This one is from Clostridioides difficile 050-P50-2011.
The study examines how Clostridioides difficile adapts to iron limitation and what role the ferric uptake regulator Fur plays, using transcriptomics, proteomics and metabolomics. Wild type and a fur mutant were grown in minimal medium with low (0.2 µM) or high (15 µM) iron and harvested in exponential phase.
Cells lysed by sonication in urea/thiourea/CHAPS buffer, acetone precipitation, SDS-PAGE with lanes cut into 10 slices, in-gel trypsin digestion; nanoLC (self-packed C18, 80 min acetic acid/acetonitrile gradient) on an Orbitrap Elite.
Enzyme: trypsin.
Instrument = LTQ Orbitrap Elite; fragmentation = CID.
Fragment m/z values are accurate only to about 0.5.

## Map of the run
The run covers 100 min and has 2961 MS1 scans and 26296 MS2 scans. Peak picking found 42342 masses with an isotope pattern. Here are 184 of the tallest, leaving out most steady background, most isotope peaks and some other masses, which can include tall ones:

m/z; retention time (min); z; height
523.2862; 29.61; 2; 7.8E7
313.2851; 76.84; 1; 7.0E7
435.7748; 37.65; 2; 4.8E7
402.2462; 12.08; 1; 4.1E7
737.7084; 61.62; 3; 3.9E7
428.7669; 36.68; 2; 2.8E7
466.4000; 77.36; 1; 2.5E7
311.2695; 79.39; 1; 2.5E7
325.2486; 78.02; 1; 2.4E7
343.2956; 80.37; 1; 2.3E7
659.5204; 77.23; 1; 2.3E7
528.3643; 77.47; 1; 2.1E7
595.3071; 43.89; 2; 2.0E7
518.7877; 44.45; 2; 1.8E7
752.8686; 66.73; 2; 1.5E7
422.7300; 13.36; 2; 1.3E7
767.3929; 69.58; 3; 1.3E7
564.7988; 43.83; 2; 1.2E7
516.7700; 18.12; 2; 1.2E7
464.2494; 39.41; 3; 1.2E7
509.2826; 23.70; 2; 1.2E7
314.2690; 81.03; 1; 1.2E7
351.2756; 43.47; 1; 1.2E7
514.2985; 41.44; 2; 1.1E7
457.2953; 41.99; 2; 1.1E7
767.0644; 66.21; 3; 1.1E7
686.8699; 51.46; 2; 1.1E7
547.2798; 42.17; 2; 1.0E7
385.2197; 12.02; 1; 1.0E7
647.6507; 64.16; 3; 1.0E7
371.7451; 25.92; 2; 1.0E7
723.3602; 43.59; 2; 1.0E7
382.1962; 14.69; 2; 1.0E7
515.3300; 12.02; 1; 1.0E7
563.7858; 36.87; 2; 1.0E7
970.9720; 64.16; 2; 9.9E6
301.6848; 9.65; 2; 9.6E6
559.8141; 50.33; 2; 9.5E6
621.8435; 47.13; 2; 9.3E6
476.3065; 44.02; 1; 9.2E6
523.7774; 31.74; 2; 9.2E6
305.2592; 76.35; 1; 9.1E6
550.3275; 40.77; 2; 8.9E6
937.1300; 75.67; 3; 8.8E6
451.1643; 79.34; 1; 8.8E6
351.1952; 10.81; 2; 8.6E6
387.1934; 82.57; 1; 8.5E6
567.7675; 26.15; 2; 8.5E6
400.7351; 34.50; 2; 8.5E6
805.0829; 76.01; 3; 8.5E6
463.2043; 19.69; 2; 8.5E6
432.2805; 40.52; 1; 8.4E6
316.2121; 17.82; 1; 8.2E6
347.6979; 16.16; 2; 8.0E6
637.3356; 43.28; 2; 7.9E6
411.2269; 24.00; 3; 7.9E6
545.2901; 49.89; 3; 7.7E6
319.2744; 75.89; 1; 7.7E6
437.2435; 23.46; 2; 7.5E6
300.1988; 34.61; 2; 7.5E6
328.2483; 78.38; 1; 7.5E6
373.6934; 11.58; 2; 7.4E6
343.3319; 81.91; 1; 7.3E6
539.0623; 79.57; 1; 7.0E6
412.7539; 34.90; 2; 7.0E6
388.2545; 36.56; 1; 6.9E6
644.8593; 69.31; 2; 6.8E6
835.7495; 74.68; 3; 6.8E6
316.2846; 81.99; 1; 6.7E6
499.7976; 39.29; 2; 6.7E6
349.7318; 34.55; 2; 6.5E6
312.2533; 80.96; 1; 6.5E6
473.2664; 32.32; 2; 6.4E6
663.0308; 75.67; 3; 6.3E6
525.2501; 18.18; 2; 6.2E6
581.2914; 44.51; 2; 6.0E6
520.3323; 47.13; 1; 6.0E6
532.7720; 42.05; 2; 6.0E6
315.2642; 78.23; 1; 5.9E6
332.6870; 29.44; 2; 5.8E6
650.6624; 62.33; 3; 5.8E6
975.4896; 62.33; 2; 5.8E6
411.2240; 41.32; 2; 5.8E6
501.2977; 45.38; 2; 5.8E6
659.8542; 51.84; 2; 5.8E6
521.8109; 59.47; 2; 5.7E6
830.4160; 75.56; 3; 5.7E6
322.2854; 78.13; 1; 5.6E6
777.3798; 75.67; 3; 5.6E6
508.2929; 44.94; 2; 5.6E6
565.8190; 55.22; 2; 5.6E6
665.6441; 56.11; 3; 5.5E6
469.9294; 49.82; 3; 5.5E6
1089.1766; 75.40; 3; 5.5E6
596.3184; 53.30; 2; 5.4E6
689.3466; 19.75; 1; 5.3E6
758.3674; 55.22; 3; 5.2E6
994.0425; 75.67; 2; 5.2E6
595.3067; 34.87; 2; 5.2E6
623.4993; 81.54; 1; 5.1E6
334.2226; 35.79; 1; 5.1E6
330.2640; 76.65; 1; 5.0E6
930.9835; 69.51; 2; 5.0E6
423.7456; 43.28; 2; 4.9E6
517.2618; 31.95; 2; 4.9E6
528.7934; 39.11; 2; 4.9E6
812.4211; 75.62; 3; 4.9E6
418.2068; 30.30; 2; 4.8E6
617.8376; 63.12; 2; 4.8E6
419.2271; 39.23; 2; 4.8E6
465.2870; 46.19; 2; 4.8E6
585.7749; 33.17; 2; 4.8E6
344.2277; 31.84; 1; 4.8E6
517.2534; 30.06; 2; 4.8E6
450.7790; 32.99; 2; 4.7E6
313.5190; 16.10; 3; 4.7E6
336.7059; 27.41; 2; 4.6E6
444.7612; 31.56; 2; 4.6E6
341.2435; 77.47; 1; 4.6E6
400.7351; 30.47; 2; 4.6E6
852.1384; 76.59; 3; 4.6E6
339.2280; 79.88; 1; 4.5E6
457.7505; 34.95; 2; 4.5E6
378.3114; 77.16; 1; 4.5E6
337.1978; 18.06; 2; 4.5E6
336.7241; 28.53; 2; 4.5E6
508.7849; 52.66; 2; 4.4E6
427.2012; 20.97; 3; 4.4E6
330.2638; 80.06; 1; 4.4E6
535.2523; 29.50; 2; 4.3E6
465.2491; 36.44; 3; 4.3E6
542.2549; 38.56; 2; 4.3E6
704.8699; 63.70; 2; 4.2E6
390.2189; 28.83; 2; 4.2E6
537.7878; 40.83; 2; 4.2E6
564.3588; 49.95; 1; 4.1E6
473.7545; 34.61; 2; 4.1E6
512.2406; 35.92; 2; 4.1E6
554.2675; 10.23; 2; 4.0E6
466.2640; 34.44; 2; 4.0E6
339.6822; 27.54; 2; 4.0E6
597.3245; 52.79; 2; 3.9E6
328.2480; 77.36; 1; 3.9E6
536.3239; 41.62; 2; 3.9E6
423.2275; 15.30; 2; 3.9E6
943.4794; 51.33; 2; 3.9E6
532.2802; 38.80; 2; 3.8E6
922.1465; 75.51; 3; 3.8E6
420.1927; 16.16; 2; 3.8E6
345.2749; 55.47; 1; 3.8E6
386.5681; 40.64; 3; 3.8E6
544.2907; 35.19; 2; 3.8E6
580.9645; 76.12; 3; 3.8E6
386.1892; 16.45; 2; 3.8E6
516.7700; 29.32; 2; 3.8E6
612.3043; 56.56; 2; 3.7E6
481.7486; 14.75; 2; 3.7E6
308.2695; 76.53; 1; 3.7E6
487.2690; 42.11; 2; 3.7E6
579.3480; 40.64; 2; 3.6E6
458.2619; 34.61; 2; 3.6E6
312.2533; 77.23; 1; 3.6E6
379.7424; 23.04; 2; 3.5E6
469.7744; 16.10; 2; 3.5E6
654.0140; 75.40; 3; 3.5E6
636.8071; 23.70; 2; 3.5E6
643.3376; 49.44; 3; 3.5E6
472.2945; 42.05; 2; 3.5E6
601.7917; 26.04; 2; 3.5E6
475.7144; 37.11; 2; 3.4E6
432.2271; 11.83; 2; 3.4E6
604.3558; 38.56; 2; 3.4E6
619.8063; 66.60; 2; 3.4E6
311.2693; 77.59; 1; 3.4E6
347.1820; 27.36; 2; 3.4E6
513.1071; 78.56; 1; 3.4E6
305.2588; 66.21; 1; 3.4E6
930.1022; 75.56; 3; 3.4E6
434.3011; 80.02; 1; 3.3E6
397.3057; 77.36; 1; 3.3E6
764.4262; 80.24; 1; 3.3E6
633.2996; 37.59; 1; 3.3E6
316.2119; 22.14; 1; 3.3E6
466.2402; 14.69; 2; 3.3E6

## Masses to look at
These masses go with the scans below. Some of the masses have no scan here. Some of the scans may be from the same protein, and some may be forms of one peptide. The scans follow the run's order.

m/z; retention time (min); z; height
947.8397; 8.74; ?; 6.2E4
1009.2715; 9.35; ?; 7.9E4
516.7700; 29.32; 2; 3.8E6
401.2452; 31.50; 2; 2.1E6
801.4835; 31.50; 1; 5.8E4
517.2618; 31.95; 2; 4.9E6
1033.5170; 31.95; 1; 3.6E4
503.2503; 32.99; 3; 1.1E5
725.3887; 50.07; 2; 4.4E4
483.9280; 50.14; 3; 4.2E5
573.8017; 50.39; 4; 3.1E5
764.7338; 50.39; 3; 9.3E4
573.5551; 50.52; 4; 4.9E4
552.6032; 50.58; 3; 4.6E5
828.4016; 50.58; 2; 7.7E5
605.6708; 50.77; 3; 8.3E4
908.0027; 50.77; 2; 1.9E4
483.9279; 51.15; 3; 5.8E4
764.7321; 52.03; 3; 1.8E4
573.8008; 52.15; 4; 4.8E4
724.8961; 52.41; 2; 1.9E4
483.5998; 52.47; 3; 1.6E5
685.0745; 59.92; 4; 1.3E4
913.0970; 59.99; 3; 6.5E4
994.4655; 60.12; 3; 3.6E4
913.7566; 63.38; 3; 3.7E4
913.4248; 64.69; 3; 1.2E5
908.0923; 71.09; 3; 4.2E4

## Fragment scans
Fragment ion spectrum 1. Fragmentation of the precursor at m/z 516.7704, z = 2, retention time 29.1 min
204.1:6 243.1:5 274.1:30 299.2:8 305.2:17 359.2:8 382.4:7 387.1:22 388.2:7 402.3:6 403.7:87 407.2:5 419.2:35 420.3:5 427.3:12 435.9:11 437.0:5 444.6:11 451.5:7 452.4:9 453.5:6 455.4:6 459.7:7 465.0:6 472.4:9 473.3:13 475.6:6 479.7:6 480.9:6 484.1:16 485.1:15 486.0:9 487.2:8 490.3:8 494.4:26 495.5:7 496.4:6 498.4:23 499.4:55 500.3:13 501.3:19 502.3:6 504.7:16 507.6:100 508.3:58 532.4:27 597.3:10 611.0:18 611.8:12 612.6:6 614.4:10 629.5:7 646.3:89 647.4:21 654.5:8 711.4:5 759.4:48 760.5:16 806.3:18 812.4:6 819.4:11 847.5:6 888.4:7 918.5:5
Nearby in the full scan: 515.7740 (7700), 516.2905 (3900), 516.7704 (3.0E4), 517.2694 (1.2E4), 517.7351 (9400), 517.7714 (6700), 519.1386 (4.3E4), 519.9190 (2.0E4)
Annotation:
y2	204.1
b3	274.1
y3	305.2
a4	359.2
b4	387.1
b4 iso1	388.2
y4-17	402.3
y4	419.2
y4 iso1	420.3
y8-18^2+	435.9
y9^2+ or a5	473.3
b5-17	484.1
b5	501.3
b5 iso1	502.3
prec-18^2+	507.6
y5	532.4
b6-17	597.3
b6	614.4
y6	646.3
y6 iso1	647.4
b7-17	711.4
y7	759.4
y7 iso1	760.5
b8-17	812.4
y8	888.4
Putative peptide: SGEINLNTGK
Certainty: almost certain, 99%
Runners-up: -
Source protein: Calcium-binding adhesion protein (CD630_27970, Q183N3)

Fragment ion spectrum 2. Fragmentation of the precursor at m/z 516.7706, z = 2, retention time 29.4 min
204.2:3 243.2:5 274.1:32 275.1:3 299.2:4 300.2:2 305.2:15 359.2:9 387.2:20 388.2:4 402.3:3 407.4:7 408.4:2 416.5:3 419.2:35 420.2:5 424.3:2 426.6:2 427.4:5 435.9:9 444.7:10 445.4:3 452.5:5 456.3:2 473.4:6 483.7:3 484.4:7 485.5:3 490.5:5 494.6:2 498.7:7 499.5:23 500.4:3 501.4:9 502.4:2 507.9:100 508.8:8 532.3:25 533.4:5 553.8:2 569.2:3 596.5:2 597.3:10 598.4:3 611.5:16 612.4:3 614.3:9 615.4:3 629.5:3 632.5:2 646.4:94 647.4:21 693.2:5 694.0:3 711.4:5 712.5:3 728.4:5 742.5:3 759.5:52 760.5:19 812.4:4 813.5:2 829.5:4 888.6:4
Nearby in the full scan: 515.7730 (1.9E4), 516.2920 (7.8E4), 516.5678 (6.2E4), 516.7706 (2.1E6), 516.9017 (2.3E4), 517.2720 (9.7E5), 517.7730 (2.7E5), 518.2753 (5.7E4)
The same precursor as scan 1 and at about the same time. The peaks in common include scan 1's b4, b6, y2, y3, y4, y5, y6 and y7.
Annotation:
y2	204.2
b3	274.1
y3	305.2
a4	359.2
b4	387.2
b4 iso1	388.2
y4	419.2
y4 iso1	420.2
y8-18^2+	435.9
y8^2+	444.7
prec-18^2+	507.9
y5	532.3
y5 iso1	533.4
b6-17	597.3
b6-17 iso1	598.4
b6	614.3
b6 iso1	615.4
y6	646.4
y6 iso1	647.4
b7-17	711.4
b7-17 iso1	712.5
b7	728.4
y7-17	742.5
y7	759.5
y7 iso1	760.5
b8-17	812.4
b8-17 iso1	813.5
b8	829.5
Putative peptide: SGEINLNTGK
Certainty: almost certain, 99%
Runners-up: -
Source protein: Calcium-binding adhesion protein (CD630_27970, Q183N3)

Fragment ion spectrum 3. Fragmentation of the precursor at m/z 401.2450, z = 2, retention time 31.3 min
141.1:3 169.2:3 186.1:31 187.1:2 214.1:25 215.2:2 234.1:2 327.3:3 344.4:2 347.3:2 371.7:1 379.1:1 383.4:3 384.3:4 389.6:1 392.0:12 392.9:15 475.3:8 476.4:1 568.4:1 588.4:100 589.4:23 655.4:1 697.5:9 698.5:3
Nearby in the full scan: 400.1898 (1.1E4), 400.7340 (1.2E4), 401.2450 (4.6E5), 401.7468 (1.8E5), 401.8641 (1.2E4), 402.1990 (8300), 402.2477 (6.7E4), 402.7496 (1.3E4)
Annotation:
a2	186.1
b2	214.1
b3	327.3
y6^2+	344.4
y3	347.3
prec-18^2+	392.0
y4	475.3
y4 iso1	476.4
b5	568.4
y5	588.4
y5 iso1	589.4
b6	655.4
Putative peptide: NVIQLSK
Certainty: almost certain, 99%
Runners-up: -
Source protein: Calcium-binding adhesion protein (CD630_27970, Q183N3)

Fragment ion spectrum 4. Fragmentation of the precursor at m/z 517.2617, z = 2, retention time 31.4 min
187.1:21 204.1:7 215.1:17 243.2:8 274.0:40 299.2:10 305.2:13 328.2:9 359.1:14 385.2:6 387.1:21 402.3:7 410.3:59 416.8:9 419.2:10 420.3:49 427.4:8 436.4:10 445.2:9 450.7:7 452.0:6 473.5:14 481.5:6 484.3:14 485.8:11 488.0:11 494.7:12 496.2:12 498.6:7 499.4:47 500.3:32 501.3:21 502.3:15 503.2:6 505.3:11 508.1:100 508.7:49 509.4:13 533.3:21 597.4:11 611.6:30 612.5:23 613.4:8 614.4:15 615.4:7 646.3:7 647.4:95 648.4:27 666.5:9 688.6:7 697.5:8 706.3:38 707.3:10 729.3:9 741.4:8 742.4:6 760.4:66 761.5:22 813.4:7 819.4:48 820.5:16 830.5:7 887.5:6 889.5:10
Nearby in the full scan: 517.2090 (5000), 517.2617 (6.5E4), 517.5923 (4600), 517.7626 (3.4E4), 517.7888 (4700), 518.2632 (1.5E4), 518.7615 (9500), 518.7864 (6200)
Against scan 2, this peptide measures about 0.98 Da heavier. Recurring here: scan 2's b3, b4, b6, y2 and y3.
Annotation:
y2-17	187.1
y2	204.1
b3	274.0
y3	305.2
a4	359.1
b4	387.1
y4-18	402.3
y4	420.3
y8^2+	445.2
prec-18^2+	508.1
y5	533.3
b6-17	597.4
b6	614.4
b6 iso1	615.4
y6	647.4
y6 iso1	648.4
b7	729.3
y7	760.4
y7 iso1	761.5
b8-17	813.4
b8	830.5
b9	887.5
y8	889.5
Putative peptide: SGEINLN(+0.98)TGK
Certainty: almost certain, 98%
Runners-up: -
Source protein: Calcium-binding adhesion protein (CD630_27970, Q183N3)

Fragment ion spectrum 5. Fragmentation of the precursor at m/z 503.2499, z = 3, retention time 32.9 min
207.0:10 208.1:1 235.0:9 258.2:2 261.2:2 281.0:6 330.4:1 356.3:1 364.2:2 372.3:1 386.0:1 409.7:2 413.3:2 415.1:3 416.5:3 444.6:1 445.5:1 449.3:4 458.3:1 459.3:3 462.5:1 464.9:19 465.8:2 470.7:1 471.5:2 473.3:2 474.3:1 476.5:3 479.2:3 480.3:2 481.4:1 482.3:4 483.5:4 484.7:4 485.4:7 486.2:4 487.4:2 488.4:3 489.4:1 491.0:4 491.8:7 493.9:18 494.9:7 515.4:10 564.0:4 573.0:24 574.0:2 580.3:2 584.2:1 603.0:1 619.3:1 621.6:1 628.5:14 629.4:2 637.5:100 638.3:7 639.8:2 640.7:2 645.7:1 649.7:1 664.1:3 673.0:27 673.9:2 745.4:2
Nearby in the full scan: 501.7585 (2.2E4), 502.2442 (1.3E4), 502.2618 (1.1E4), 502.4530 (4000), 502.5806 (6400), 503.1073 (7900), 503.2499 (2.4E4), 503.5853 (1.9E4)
Annotation:
a2	207.0
b2	235.0
y8^2+	416.5
y9^2+	464.9
b4	479.2
y4 or y10^2+	515.4
y11^2+	573.0
b5	580.3
y12-18^2+	628.5
y12^2+	637.5
y13^2+	673.0
Putative peptide: YAEDTPSGGDIKVR
Certainty: highly likely, 90%
Runners-up: -
Source protein: Calcium-binding adhesion protein (CD630_27970, Q183N3)

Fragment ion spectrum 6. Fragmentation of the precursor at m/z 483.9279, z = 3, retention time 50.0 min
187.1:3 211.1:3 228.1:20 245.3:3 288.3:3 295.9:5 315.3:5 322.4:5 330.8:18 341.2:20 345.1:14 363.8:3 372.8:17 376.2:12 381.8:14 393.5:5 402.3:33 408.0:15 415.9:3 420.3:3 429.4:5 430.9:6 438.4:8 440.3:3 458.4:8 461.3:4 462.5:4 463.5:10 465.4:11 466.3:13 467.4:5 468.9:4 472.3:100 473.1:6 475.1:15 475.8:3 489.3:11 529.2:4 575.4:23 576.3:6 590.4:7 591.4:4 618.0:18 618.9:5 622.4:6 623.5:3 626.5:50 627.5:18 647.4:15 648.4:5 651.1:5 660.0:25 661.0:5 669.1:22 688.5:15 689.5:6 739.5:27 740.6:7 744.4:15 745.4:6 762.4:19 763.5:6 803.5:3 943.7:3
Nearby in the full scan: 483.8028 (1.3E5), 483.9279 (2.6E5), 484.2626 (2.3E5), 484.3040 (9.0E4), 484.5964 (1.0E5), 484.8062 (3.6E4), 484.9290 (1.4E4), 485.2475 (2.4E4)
Annotation:
b2	211.1
b6^2+	345.1
y7-18^2+	372.8
y3	376.2
y7^2+	381.8
b7^2+	402.3
b8^2+	430.9
y8^2+	438.4
b4	461.3
b9-18^2+ or y4-17	472.3
y4	489.3
b5	575.4
b5 iso1	576.3
y5	590.4
y6	647.4
y6 iso1	648.4
y12-18^2+	660.0
y12^2+	669.1
b6	688.5
b6 iso1	689.5
y7-18	744.4
y7	762.4
y7 iso1	763.5
b7	803.5
Putative peptide: IPHLNLN(+0.98)GTINDK
Certainty: almost certain, 99%
Runners-up: -
Source protein: Calcium-binding adhesion protein (CD630_27970, Q183N3)

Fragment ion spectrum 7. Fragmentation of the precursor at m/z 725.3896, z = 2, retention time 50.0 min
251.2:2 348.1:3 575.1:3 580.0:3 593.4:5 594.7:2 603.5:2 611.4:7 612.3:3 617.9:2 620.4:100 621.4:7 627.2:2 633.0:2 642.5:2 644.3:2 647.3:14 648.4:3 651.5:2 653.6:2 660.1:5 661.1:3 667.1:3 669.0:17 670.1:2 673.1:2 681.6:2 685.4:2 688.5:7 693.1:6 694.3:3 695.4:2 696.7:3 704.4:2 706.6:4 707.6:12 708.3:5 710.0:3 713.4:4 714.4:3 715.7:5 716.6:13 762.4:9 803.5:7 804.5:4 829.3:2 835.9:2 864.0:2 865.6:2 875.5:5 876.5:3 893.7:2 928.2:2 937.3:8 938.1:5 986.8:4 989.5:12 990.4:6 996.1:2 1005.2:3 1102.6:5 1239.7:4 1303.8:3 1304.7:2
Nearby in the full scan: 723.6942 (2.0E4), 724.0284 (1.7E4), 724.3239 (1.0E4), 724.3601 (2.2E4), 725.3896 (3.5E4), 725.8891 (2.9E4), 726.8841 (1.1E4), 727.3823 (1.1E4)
The same neutral mass as scan 6, in a different charge state and at about the same time. Recurring here: that scan's b6, b7, y6, y7 and y12^2+.
Annotation:
b3	348.1
y11^2+	620.4
y6	647.3
y6 iso1	648.4
y12^2+	669.0
b6	688.5
prec-18^2+	716.6
y7	762.4
b7	803.5
b7 iso1	804.5
y8	875.5
y8 iso1	876.5
y9	989.5
y9 iso1	990.4
y10	1102.6
y11	1239.7
b12	1303.8
b12 iso1	1304.7
Putative peptide: IPHLNLN(+0.98)GTINDK
Certainty: almost certain, 98%
Runners-up: -
Source protein: Calcium-binding adhesion protein (CD630_27970, Q183N3)

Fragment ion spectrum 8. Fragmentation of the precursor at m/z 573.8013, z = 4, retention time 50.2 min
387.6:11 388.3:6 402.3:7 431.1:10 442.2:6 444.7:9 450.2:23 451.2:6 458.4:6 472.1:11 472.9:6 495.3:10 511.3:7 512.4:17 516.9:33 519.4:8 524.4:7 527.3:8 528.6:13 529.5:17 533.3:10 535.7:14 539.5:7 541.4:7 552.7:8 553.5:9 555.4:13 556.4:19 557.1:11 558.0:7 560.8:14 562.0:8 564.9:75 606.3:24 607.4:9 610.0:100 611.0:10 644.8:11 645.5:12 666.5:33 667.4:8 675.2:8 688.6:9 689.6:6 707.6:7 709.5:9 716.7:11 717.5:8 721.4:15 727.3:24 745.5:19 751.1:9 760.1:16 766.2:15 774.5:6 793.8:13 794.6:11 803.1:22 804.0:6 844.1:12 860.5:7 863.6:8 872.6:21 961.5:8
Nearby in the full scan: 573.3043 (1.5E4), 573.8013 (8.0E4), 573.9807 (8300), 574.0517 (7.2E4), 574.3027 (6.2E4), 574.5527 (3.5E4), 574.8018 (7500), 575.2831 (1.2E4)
Annotation:
b7^2+	402.3
y4	450.2
y4 iso1	451.2
y11^2+	552.7
y6	606.3
y6 iso1	607.4
y12^2+	610.0
y13^2+	666.5
b13^2+ or y14^2+	716.7
y21^3+	727.3
y15^2+	745.5
b14-18^2+	751.1
b14^2+	760.1
y8	774.5
y16^2+	803.1
b16^2+	844.1
b8	860.5
b17-18^2+	863.6
b17^2+	872.6
b9	961.5
Putative peptide: IPHLNLN(+0.98)GTINDKSPAGVSESK
Certainty: more likely than not, 80%
Runners-up: IPHLN(+0.98)LNGTINDKSPAGVSESK [less likely, 10%]
Source protein: Calcium-binding adhesion protein (CD630_27970, Q183N3)

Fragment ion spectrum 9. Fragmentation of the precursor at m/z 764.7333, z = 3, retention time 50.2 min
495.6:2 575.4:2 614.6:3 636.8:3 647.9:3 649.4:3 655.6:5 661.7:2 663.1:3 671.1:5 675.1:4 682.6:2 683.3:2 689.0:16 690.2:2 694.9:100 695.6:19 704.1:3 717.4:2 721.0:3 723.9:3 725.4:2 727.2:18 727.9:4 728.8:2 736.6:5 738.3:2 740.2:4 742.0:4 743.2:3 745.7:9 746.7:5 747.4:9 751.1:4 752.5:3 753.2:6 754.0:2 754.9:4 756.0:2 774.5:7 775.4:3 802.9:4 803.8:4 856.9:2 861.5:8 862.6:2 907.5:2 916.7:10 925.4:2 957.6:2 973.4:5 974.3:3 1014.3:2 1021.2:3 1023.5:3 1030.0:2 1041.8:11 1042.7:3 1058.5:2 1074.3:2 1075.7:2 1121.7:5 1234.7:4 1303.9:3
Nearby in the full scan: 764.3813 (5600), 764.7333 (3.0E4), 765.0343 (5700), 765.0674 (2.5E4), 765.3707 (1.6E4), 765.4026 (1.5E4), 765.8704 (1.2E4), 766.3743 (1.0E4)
Annotation:
b5	575.4
y20-18^3+	689.0
y20^3+	694.9
y21^3+	727.2
y15^2+	745.7
y8	774.5
y8 iso1	775.4
y9	861.5
y9 iso1	862.6
y18^2+	916.7
y20^2+	1041.8
Putative peptide: IPHLNLN(+0.98)GTINDKSPAGVSESK
Certainty: about even, 60%
Runners-up: IPHLNLNGTIN(+0.98)DKSPAGVSESK [less likely, 5%]
Source protein: Calcium-binding adhesion protein (CD630_27970, Q183N3), if the peptide is right

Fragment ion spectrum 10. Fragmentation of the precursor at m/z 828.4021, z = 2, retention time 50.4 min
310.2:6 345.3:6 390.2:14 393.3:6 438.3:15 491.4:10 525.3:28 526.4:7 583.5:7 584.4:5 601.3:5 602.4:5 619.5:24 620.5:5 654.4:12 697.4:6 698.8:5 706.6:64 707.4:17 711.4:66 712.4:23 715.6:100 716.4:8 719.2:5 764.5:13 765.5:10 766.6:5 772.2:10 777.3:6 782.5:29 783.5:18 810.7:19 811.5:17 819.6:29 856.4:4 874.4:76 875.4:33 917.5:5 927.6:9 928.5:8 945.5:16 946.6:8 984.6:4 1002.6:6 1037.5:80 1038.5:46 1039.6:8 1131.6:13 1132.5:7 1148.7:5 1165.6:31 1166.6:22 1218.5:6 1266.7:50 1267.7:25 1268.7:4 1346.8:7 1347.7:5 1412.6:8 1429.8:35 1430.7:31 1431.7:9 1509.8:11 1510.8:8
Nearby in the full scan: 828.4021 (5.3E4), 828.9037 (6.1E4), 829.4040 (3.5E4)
Annotation:
y2	310.2
b3	390.2
y4	438.3
b4	491.4
y5	525.3
y5 iso1	526.4
y10^2+	583.5
b5-18	601.3
b5-17	602.4
b5	619.5
b5 iso1	620.5
y6	654.4
y12-18^2+	706.6
y7	711.4
y7 iso1	712.4
y12^2+	715.6
b6-18	764.5
y13^2+	772.2
b6	782.5
b6 iso1	783.5
prec-18^2+	819.6
y8-18	856.4
y8	874.4
y8 iso1	875.4
a7	917.5
b7-18	927.6
b7	945.5
b7 iso1	946.6
b8-18	984.6
b8	1002.6
y9	1037.5
y9 iso1	1038.5
b9	1131.6
b9 iso1	1132.5
y10-17	1148.7
y10	1165.6
y10 iso1	1166.6
b10	1218.5
y11	1266.7
y11 iso1	1267.7
b12	1346.8
b12 iso1	1347.7
y12-17	1412.6
y12	1429.8
y12 iso1	1430.7
b13	1509.8
b13 iso1	1510.8
Putative peptide: LIYTQYYGESGAYK
Certainty: almost certain, 99%
Runners-up: -
Source protein: Calcium-binding adhesion protein (CD630_27970, Q183N3)

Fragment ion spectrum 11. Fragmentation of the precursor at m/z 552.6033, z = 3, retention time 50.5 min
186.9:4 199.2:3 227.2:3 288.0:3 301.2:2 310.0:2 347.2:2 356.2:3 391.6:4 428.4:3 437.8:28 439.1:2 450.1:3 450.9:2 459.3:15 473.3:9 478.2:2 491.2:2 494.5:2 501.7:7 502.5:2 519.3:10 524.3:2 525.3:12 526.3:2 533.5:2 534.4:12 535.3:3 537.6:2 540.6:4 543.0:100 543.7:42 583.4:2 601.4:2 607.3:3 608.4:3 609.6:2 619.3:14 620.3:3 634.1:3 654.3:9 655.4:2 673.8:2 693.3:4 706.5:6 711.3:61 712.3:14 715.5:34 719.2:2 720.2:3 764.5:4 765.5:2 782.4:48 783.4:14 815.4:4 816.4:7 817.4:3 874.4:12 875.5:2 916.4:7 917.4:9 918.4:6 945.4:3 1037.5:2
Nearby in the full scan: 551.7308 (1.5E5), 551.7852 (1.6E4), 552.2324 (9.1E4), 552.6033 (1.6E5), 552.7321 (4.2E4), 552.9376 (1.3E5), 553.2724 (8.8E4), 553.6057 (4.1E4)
The same neutral mass as scan 10, at another charge and at about the same time. Recurring here: that scan's b6, b7, y5, y6, y7, y8, y9 and y12^2+.
Annotation:
a2	199.2
b2	227.2
y7^2+	356.2
y8^2+	437.8
b7^2+ or b4-18	473.3
b4	491.2
b8^2+	501.7
y9^2+	519.3
y5	525.3
y5 iso1	526.3
b5	619.3
b5 iso1	620.3
y6	654.3
y6 iso1	655.4
y7-18	693.3
y7	711.3
y7 iso1	712.3
y12^2+	715.5
b6-18	764.5
b6	782.4
b6 iso1	783.4
y8	874.4
y8 iso1	875.5
b7	945.4
y9	1037.5
Putative peptide: LIYTQYYGESGAYK
Certainty: almost certain, 99%
Runners-up: -
Source protein: Calcium-binding adhesion protein (CD630_27970, Q183N3)

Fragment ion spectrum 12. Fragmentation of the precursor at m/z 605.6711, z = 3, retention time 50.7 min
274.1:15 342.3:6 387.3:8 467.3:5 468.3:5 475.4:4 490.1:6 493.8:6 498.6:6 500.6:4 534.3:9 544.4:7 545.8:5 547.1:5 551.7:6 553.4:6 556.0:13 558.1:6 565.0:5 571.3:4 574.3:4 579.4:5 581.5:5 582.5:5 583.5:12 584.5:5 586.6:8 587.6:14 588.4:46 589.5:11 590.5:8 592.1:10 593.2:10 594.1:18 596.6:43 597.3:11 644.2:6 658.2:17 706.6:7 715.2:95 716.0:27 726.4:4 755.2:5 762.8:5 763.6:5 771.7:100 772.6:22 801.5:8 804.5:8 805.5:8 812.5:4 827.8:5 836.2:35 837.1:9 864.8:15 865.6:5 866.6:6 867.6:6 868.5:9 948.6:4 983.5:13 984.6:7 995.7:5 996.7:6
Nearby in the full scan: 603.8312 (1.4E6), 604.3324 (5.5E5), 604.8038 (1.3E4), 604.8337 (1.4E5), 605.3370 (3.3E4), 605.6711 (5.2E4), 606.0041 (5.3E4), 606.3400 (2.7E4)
Compared with scan 2, this peptide measures about 782.46 Da heavier. Recurring here: scan 2's b3 and b4. Shifted by that mass, divided by the ion's charge: that scan's y8^2+ to 836.2 (y15^2+ here).
Annotation:
b3	274.1
b4	387.3
y4	475.4
y10^2+	544.4
b11-18^2+	556.0
b11^2+	565.0
y5	588.4
y5 iso1	589.5
b6-17	597.3
y12^2+	658.2
y13^2+	715.2
y14^2+	771.7
y7	801.5
y15^2+	836.2
y16^2+	864.8
b9-18	868.5
Putative peptide: SGEINLNTGKNVIQLSK
Certainty: almost certain, 99%
Runners-up: -
Source protein: Calcium-binding adhesion protein (CD630_27970, Q183N3)

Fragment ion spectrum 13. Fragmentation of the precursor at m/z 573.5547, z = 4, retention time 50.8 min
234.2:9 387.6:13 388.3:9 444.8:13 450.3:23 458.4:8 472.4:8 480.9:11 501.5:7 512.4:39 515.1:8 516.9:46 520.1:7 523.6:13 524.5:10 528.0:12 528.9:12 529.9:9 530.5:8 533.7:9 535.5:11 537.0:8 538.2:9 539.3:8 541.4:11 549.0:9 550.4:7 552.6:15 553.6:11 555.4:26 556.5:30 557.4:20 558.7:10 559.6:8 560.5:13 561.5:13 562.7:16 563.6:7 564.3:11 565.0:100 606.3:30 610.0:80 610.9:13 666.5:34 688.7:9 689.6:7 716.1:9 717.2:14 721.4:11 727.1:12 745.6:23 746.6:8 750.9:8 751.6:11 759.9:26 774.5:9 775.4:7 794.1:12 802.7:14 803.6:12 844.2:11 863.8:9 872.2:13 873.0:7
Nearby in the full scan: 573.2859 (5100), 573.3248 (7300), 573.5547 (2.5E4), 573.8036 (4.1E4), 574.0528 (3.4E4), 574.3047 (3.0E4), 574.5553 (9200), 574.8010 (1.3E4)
Annotation:
y2	234.2
y4	450.3
b9^2+	480.9
y6	606.3
y12^2+	610.0
y13^2+	666.5
b13^2+ or b21^3+	716.1
y14^2+	717.2
y15^2+	745.6
y8	774.5
b17^2+	872.2
Putative peptide: IPHLNLNGTINDKSPAGVSESK
Certainty: almost certain, 99%
Runners-up: -
Source protein: Calcium-binding adhesion protein (CD630_27970, Q183N3)

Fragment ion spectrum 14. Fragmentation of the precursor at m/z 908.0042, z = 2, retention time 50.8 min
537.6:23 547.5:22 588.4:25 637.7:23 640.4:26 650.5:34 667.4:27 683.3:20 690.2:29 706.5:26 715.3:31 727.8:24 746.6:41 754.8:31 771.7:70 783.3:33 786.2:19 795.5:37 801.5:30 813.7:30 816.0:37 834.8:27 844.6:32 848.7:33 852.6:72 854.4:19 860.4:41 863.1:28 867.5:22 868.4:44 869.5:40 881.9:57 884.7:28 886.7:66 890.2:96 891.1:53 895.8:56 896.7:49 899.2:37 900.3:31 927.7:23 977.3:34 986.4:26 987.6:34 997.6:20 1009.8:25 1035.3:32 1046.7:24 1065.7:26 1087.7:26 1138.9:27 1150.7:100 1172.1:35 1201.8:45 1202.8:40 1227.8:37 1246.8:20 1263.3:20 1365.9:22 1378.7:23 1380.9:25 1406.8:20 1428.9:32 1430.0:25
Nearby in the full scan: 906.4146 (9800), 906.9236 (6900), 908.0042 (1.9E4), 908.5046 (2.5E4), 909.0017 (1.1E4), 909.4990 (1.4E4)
The same neutral mass as scan 12, in a different charge state and at about the same time. Recurring here: scan 12's y5, y7, y13^2+ and y14^2+.
Annotation:
y5	588.4
y13^2+	715.3
y14^2+	771.7
y7	801.5
b9	886.7
prec-18^2+	899.2
b10-17	997.6
y10	1087.7
y11	1201.8
y11 iso1	1202.8
b12	1227.8
y13	1428.9
y13 iso1	1430.0
Putative peptide: SGEINLNTGKNVIQLSK
Certainty: almost certain, 99%
Runners-up: -
Source protein: Calcium-binding adhesion protein (CD630_27970, Q183N3)

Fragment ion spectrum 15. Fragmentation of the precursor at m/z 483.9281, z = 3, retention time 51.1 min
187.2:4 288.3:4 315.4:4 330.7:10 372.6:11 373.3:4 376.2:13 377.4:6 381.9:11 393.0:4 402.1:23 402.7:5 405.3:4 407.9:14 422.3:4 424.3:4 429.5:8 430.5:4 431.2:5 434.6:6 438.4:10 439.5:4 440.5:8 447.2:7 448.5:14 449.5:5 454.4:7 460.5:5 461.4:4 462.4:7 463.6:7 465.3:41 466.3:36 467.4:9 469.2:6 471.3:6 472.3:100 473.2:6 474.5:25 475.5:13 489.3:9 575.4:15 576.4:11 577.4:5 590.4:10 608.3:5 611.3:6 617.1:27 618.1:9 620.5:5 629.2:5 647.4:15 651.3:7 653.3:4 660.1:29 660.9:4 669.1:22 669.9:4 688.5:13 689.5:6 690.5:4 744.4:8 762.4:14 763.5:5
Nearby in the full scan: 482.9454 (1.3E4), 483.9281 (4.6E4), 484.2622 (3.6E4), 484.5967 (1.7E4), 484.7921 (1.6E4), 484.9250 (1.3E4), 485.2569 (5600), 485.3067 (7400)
Same precursor as scan 6. The peaks in common include that scan's y3, y4, y5, y6, y7, y7^2+, y8^2+ and y12^2+.
Annotation:
y3	376.2
y7^2+	381.9
b7^2+	402.1
y8^2+	438.4
y4-18	471.3
b9-18^2+ or y4-17	472.3
y4	489.3
b5	575.4
y5	590.4
y11^2+	620.5
y6	647.4
y12^2+	669.1
b6	688.5
b6 iso1	689.5
y7-18	744.4
y7	762.4
y7 iso1	763.5
Putative peptide: IPHLNLN(+0.98)GTINDK
Certainty: almost certain, 99%
Runners-up: -
Source protein: Calcium-binding adhesion protein (CD630_27970, Q183N3)

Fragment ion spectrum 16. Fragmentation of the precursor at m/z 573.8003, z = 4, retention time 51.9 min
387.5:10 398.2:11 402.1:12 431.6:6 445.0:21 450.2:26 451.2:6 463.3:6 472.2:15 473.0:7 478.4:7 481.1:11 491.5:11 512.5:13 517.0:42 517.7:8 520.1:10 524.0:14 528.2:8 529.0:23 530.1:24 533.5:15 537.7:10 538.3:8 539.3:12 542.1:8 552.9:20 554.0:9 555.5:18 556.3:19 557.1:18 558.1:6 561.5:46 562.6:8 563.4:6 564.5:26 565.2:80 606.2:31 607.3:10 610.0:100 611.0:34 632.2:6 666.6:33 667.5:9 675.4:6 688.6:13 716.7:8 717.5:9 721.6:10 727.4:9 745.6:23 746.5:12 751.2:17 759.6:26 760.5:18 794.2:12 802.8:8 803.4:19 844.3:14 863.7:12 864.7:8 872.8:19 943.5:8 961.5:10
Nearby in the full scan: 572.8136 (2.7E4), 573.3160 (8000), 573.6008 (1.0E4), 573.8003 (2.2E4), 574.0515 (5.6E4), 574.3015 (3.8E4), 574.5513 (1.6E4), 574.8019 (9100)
Relative to scan 13, the neutral mass is about 0.98 Da heavier. Shared peaks include scan 13's y4, y6, y12^2+, y13^2+ and y15^2+.
Annotation:
y9^2+	431.6
y4	450.2
y4 iso1	451.2
y14^3+	478.4
y11^2+	552.9
y6	606.2
y6 iso1	607.3
y12^2+	610.0
y13^2+	666.6
y15^2+	745.6
y16^2+	802.8
b7	803.4
b16^2+ or y9-17	844.3
b9	961.5
Putative peptide: IPHLNLN(+0.98)GTINDKSPAGVSESK
Certainty: highly likely, 95%
Runners-up: -
Source protein: Calcium-binding adhesion protein (CD630_27970, Q183N3)

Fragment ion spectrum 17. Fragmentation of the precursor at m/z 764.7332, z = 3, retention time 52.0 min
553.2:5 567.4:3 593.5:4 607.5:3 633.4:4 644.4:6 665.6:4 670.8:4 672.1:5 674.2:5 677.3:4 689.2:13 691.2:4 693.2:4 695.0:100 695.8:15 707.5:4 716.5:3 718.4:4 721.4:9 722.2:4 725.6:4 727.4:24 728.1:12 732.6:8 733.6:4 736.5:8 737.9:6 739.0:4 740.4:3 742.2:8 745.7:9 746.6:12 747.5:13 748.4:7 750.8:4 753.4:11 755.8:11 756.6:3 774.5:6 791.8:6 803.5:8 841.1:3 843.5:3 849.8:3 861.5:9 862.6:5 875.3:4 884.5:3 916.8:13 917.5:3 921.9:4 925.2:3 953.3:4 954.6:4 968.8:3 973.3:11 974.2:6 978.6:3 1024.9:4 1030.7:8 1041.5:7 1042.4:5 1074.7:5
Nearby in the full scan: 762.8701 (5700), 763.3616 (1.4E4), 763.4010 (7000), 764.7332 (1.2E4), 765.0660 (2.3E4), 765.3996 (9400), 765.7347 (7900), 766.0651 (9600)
Annotation:
y7	677.3
y20^3+	695.0
y21^3+	727.4
y15^2+	745.7
y8	774.5
b7	803.5
y9	861.5
y9 iso1	862.6
y18^2+	916.8
y19^2+	973.3
b10	1074.7
Putative peptide: IPHLNLN(+0.98)GTINDKSPAGVSESK
Certainty: more likely than not, 80%
Runners-up: IPHLN(+0.98)LNGTINDKSPAGVSESK [less likely, 10%]
Source protein: Calcium-binding adhesion protein (CD630_27970, Q183N3)

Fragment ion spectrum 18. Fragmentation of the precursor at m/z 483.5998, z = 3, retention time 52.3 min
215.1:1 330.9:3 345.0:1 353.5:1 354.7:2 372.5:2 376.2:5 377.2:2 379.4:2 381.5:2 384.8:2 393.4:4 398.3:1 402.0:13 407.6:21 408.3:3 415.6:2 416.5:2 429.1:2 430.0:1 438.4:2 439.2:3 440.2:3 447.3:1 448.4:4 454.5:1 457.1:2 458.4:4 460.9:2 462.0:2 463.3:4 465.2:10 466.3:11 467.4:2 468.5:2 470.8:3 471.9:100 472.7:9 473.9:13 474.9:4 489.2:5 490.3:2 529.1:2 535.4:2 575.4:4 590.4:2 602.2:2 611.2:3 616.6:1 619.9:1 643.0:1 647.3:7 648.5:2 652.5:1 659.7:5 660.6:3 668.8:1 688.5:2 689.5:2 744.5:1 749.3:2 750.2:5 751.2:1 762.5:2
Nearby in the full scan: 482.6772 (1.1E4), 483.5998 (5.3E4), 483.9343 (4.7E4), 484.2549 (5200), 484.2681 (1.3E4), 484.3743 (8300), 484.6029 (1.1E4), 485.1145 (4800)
Against scan 6, the neutral mass is about 0.98 Da lighter. The peaks in common include scan 6's b5, b7^2+, y3, y4, y5 and y6.
Annotation:
y3	376.2
y3 iso1	377.2
b7^2+	402.0
y11-18^3+	407.6
b9-18^2+	471.9
y4	489.2
y4 iso1	490.3
b5	575.4
y5	590.4
y6	647.3
y6 iso1	648.5
Putative peptide: IPHLNLNGTINDK
Certainty: almost certain, 99%
Runners-up: -
Source protein: Calcium-binding adhesion protein (CD630_27970, Q183N3)

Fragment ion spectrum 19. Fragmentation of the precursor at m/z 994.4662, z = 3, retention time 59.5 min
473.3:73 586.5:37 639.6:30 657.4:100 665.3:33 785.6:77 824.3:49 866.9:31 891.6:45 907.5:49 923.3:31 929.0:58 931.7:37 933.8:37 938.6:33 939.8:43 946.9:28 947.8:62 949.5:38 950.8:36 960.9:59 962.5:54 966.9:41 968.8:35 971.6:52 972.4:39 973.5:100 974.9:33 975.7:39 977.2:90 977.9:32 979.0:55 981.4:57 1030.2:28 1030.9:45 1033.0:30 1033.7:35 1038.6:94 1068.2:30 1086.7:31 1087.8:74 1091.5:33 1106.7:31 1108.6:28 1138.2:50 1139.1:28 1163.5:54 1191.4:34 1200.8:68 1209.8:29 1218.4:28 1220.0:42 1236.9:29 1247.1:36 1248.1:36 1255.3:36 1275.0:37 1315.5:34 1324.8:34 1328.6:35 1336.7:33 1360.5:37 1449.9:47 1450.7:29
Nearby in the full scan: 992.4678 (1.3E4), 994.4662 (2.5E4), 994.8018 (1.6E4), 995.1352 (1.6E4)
Annotation:
y5	473.3
y6	586.5
y7-18	639.6
y7	657.4
y8	785.6
b16^2+	891.6
b8	907.5
y9	971.6
y10	1086.7
y20^2+	1087.8
b10	1108.6
y21^2+	1138.2
y11	1200.8
b22^2+	1255.3
y12	1328.6
b12	1336.7
Putative peptide: DKN(+0.98)GQYTVNSNNLGM(+15.99)QNDWQALGVAAR
Certainty: about even, 40%
Runners-up: DKNGQYTVN(+0.98)SNNLGM(+15.99)QNDWQALGVAAR [less likely, 15%]; DKNGQYTVNSNN(+0.98)LGM(+15.99)QNDWQALGVAAR [less likely, 15%]; DKNGQYTVNSN(+0.98)NLGM(+15.99)QNDWQALGVAAR [less likely, 10%]
Source protein: Calcium-binding adhesion protein (CD630_27970, Q183N3)

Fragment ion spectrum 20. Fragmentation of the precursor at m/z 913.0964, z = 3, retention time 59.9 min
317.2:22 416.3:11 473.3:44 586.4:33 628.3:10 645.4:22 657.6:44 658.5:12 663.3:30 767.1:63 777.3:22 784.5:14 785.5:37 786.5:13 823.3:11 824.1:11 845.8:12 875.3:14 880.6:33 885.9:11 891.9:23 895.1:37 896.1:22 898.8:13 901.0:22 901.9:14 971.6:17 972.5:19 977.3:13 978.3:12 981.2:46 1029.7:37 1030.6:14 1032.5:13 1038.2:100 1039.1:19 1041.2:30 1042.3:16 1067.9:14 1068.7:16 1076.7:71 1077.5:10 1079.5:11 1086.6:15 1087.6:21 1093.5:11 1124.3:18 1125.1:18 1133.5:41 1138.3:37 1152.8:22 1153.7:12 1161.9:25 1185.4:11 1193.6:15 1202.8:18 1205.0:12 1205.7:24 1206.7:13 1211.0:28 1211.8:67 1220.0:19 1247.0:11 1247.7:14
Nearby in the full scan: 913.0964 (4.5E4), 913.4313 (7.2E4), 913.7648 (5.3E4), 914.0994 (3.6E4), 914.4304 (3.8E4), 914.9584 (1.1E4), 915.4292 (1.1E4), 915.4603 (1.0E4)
Annotation:
y3	317.2
y4	416.3
y5	473.3
y6	586.4
b6-18	645.4
y7	657.6
y7 iso1	658.5
b6	663.3
y14^2+	767.1
b7	777.3
y8	785.5
y8 iso1	786.5
y15^2+	823.3
y16^2+	880.6
y9	971.6
y18^2+	981.2
y19^2+	1038.2
b18^2+	1041.2
b19^2+	1076.7
y10	1086.6
y20^2+	1087.6
b20-18^2+	1124.3
b20^2+	1133.5
y21^2+	1138.3
b21^2+	1161.9
b11	1205.7
b11 iso1	1206.7
Putative peptide: NGQYTVNSNNLGM(+15.99)QNDWQALGVAAR
Certainty: almost certain, 99%
Runners-up: -
Source protein: Calcium-binding adhesion protein (CD630_27970, Q183N3)

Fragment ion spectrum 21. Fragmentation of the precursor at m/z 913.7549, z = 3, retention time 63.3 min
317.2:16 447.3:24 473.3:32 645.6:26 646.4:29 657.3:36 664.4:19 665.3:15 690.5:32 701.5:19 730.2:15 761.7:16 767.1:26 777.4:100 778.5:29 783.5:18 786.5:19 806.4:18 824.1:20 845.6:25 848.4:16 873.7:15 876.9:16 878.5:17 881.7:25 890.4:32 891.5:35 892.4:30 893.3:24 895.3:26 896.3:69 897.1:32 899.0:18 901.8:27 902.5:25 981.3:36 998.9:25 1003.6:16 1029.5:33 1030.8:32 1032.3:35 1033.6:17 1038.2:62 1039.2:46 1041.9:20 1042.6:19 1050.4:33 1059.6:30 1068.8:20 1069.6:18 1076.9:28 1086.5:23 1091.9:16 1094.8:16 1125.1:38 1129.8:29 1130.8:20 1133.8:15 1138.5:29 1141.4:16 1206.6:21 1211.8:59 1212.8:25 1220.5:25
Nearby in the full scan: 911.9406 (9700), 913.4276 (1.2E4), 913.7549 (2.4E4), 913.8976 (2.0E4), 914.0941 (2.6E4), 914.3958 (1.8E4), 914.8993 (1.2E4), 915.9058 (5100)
Annotation: no ion series assigned
Putative peptide: no confident match

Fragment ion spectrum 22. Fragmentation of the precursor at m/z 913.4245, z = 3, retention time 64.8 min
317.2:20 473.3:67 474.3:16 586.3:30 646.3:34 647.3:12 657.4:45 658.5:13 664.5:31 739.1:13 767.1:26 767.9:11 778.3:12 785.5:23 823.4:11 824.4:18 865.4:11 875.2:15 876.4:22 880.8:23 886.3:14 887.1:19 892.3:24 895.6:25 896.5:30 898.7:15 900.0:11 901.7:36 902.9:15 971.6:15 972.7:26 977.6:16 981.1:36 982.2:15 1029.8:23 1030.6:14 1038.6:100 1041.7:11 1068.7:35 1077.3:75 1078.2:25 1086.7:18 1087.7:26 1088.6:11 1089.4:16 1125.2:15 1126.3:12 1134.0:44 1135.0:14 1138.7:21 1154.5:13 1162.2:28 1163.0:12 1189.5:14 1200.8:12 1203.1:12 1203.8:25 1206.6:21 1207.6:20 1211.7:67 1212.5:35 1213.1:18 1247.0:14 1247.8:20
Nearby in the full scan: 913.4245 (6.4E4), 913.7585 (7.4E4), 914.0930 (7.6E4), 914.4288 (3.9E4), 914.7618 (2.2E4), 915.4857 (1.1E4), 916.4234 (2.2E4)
Relative to scan 20, this peptide measures about 0.98 Da heavier. Shared peaks include scan 20's y8, y9, y10, y14^2+, y15^2+, y16^2+, y18^2+ and y20^2+.
Annotation:
y3	317.2
y5	473.3
y5 iso1	474.3
y6	586.3
b6-18	646.3
b6-18 iso1	647.3
y7	657.4
y7 iso1	658.5
b6 or y12^2+	664.5
y14^2+	767.1
b7	778.3
y8	785.5
y15^2+	823.4
b8	865.4
y16^2+	880.8
y9	971.6
b17^2+	977.6
y18^2+	981.1
b18^2+	1041.7
b19^2+	1077.3
y10	1086.7
y20^2+	1087.7
b20^2+	1134.0
b21^2+	1162.2
b11-17	1189.5
b11	1206.6
b11 iso1	1207.6
b22^2+	1211.7
b23^2+	1247.0
Putative peptide: N(+0.98)GQYTVNSNNLGM(+15.99)QNDWQALGVAAR
Certainty: about even, 60%
Runners-up: NGQYTVN(+0.98)SNNLGM(+15.99)QNDWQALGVAAR [less likely, 25%]
Source protein: Calcium-binding adhesion protein (CD630_27970, Q183N3)

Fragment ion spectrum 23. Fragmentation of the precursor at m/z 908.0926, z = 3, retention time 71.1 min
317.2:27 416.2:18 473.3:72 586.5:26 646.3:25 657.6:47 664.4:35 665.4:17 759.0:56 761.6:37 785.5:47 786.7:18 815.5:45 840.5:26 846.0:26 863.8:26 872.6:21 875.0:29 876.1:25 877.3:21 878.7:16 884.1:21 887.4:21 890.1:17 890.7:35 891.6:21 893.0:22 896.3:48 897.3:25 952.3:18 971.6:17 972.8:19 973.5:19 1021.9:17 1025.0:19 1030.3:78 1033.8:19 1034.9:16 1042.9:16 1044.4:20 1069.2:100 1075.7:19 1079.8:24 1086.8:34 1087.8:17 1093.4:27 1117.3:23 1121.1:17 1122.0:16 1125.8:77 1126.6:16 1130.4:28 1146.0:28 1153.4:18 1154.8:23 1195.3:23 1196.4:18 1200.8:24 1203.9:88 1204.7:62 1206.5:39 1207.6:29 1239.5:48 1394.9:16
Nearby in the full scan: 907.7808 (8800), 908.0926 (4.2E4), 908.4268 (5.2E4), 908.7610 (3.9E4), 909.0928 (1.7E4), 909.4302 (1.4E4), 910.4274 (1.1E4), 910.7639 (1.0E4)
Annotation:
y3	317.2
y4	416.2
y5	473.3
y6	586.5
b6-18	646.3
y7	657.6
b6	664.4
b6 iso1	665.4
y14^2+	759.0
y8	785.5
y8 iso1	786.7
y15^2+	815.5
y16^2+	872.6
y9	971.6
y19^2+	1030.3
b18^2+	1033.8
b19^2+	1069.2
y20^2+	1079.8
y10	1086.8
y10 iso1	1087.8
b10	1093.4
b20^2+	1125.8
y21^2+	1130.4
y11	1200.8
b22^2+	1203.9
b11	1206.5
b11 iso1	1207.6
b23^2+	1239.5
Putative peptide: N(+0.98)GQYTVNSNNLGMQNDWQALGVAAR
Certainty: about even, 45%
Runners-up: NGQYTVNSNN(+0.98)LGMQNDWQALGVAAR [less likely, 25%]; NGQYTVNSN(+0.98)NLGMQNDWQALGVAAR [less likely, 15%]; NGQYTVN(+0.98)SNNLGMQNDWQALGVAAR [less likely, 5%]
Source protein: Calcium-binding adhesion protein (CD630_27970, Q183N3)

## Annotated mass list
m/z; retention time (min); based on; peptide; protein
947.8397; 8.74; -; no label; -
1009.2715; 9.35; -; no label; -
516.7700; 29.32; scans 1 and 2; SGEINLNTGK; Calcium-binding adhesion protein (Q183N3)
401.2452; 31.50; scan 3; NVIQLSK; Calcium-binding adhesion protein (Q183N3)
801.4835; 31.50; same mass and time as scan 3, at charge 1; NVIQLSK; Calcium-binding adhesion protein (Q183N3)
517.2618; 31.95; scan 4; SGEINLN(+0.98)TGK; Calcium-binding adhesion protein (Q183N3)
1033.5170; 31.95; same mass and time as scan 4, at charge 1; SGEINLN(+0.98)TGK; Calcium-binding adhesion protein (Q183N3)
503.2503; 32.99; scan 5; YAEDTPSGGDIKVR; Calcium-binding adhesion protein (Q183N3)
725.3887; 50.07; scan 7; IPHLNLN(+0.98)GTINDK; Calcium-binding adhesion protein (Q183N3)
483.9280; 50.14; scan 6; IPHLNLN(+0.98)GTINDK; Calcium-binding adhesion protein (Q183N3)
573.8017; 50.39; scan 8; IPHLNLN(+0.98)GTINDKSPAGVSESK (site uncertain); Calcium-binding adhesion protein (Q183N3)
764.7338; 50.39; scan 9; IPHLNLN(+0.98)GTINDKSPAGVSESK (uncertain); Calcium-binding adhesion protein (Q183N3), if the peptide is right
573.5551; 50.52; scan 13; IPHLNLNGTINDKSPAGVSESK; Calcium-binding adhesion protein (Q183N3)
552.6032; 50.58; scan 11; LIYTQYYGESGAYK; Calcium-binding adhesion protein (Q183N3)
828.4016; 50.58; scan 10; LIYTQYYGESGAYK; Calcium-binding adhesion protein (Q183N3)
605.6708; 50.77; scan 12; SGEINLNTGKNVIQLSK; Calcium-binding adhesion protein (Q183N3)
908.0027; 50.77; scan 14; SGEINLNTGKNVIQLSK; Calcium-binding adhesion protein (Q183N3)
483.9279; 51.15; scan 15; IPHLNLN(+0.98)GTINDK; Calcium-binding adhesion protein (Q183N3)
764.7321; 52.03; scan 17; IPHLNLN(+0.98)GTINDKSPAGVSESK (site uncertain); Calcium-binding adhesion protein (Q183N3)
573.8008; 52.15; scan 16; IPHLNLN(+0.98)GTINDKSPAGVSESK; Calcium-binding adhesion protein (Q183N3)
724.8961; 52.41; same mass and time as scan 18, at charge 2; IPHLNLNGTINDK; Calcium-binding adhesion protein (Q183N3)
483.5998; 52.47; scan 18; IPHLNLNGTINDK; Calcium-binding adhesion protein (Q183N3)
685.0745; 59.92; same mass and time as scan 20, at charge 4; NGQYTVNSNNLGM(+15.99)QNDWQALGVAAR; Calcium-binding adhesion protein (Q183N3)
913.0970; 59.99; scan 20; NGQYTVNSNNLGM(+15.99)QNDWQALGVAAR; Calcium-binding adhesion protein (Q183N3)
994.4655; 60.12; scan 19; DKN(+0.98)GQYTVNSNNLGM(+15.99)QNDWQALGVAAR (site uncertain); Calcium-binding adhesion protein (Q183N3)
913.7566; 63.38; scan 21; no label; -
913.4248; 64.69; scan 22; N(+0.98)GQYTVNSNNLGM(+15.99)QNDWQALGVAAR (site uncertain); Calcium-binding adhesion protein (Q183N3)
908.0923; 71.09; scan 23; N(+0.98)GQYTVNSNNLGMQNDWQALGVAAR (site uncertain); Calcium-binding adhesion protein (Q183N3)

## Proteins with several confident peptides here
- Scans 1, 2, 3, 4, 5, 6, 7, 8, 10, 11, 12, 13, 14, 15, 16, 17, 18, 19, 20, 22 and 23: 9 peptides of Calcium-binding adhesion protein (CD630_27970, Q183N3). These scans cover residues 982-1008, 1027-1057, 1073-1086 and 1093-1114 of its 1987 residues. Scan 9 may belong here too.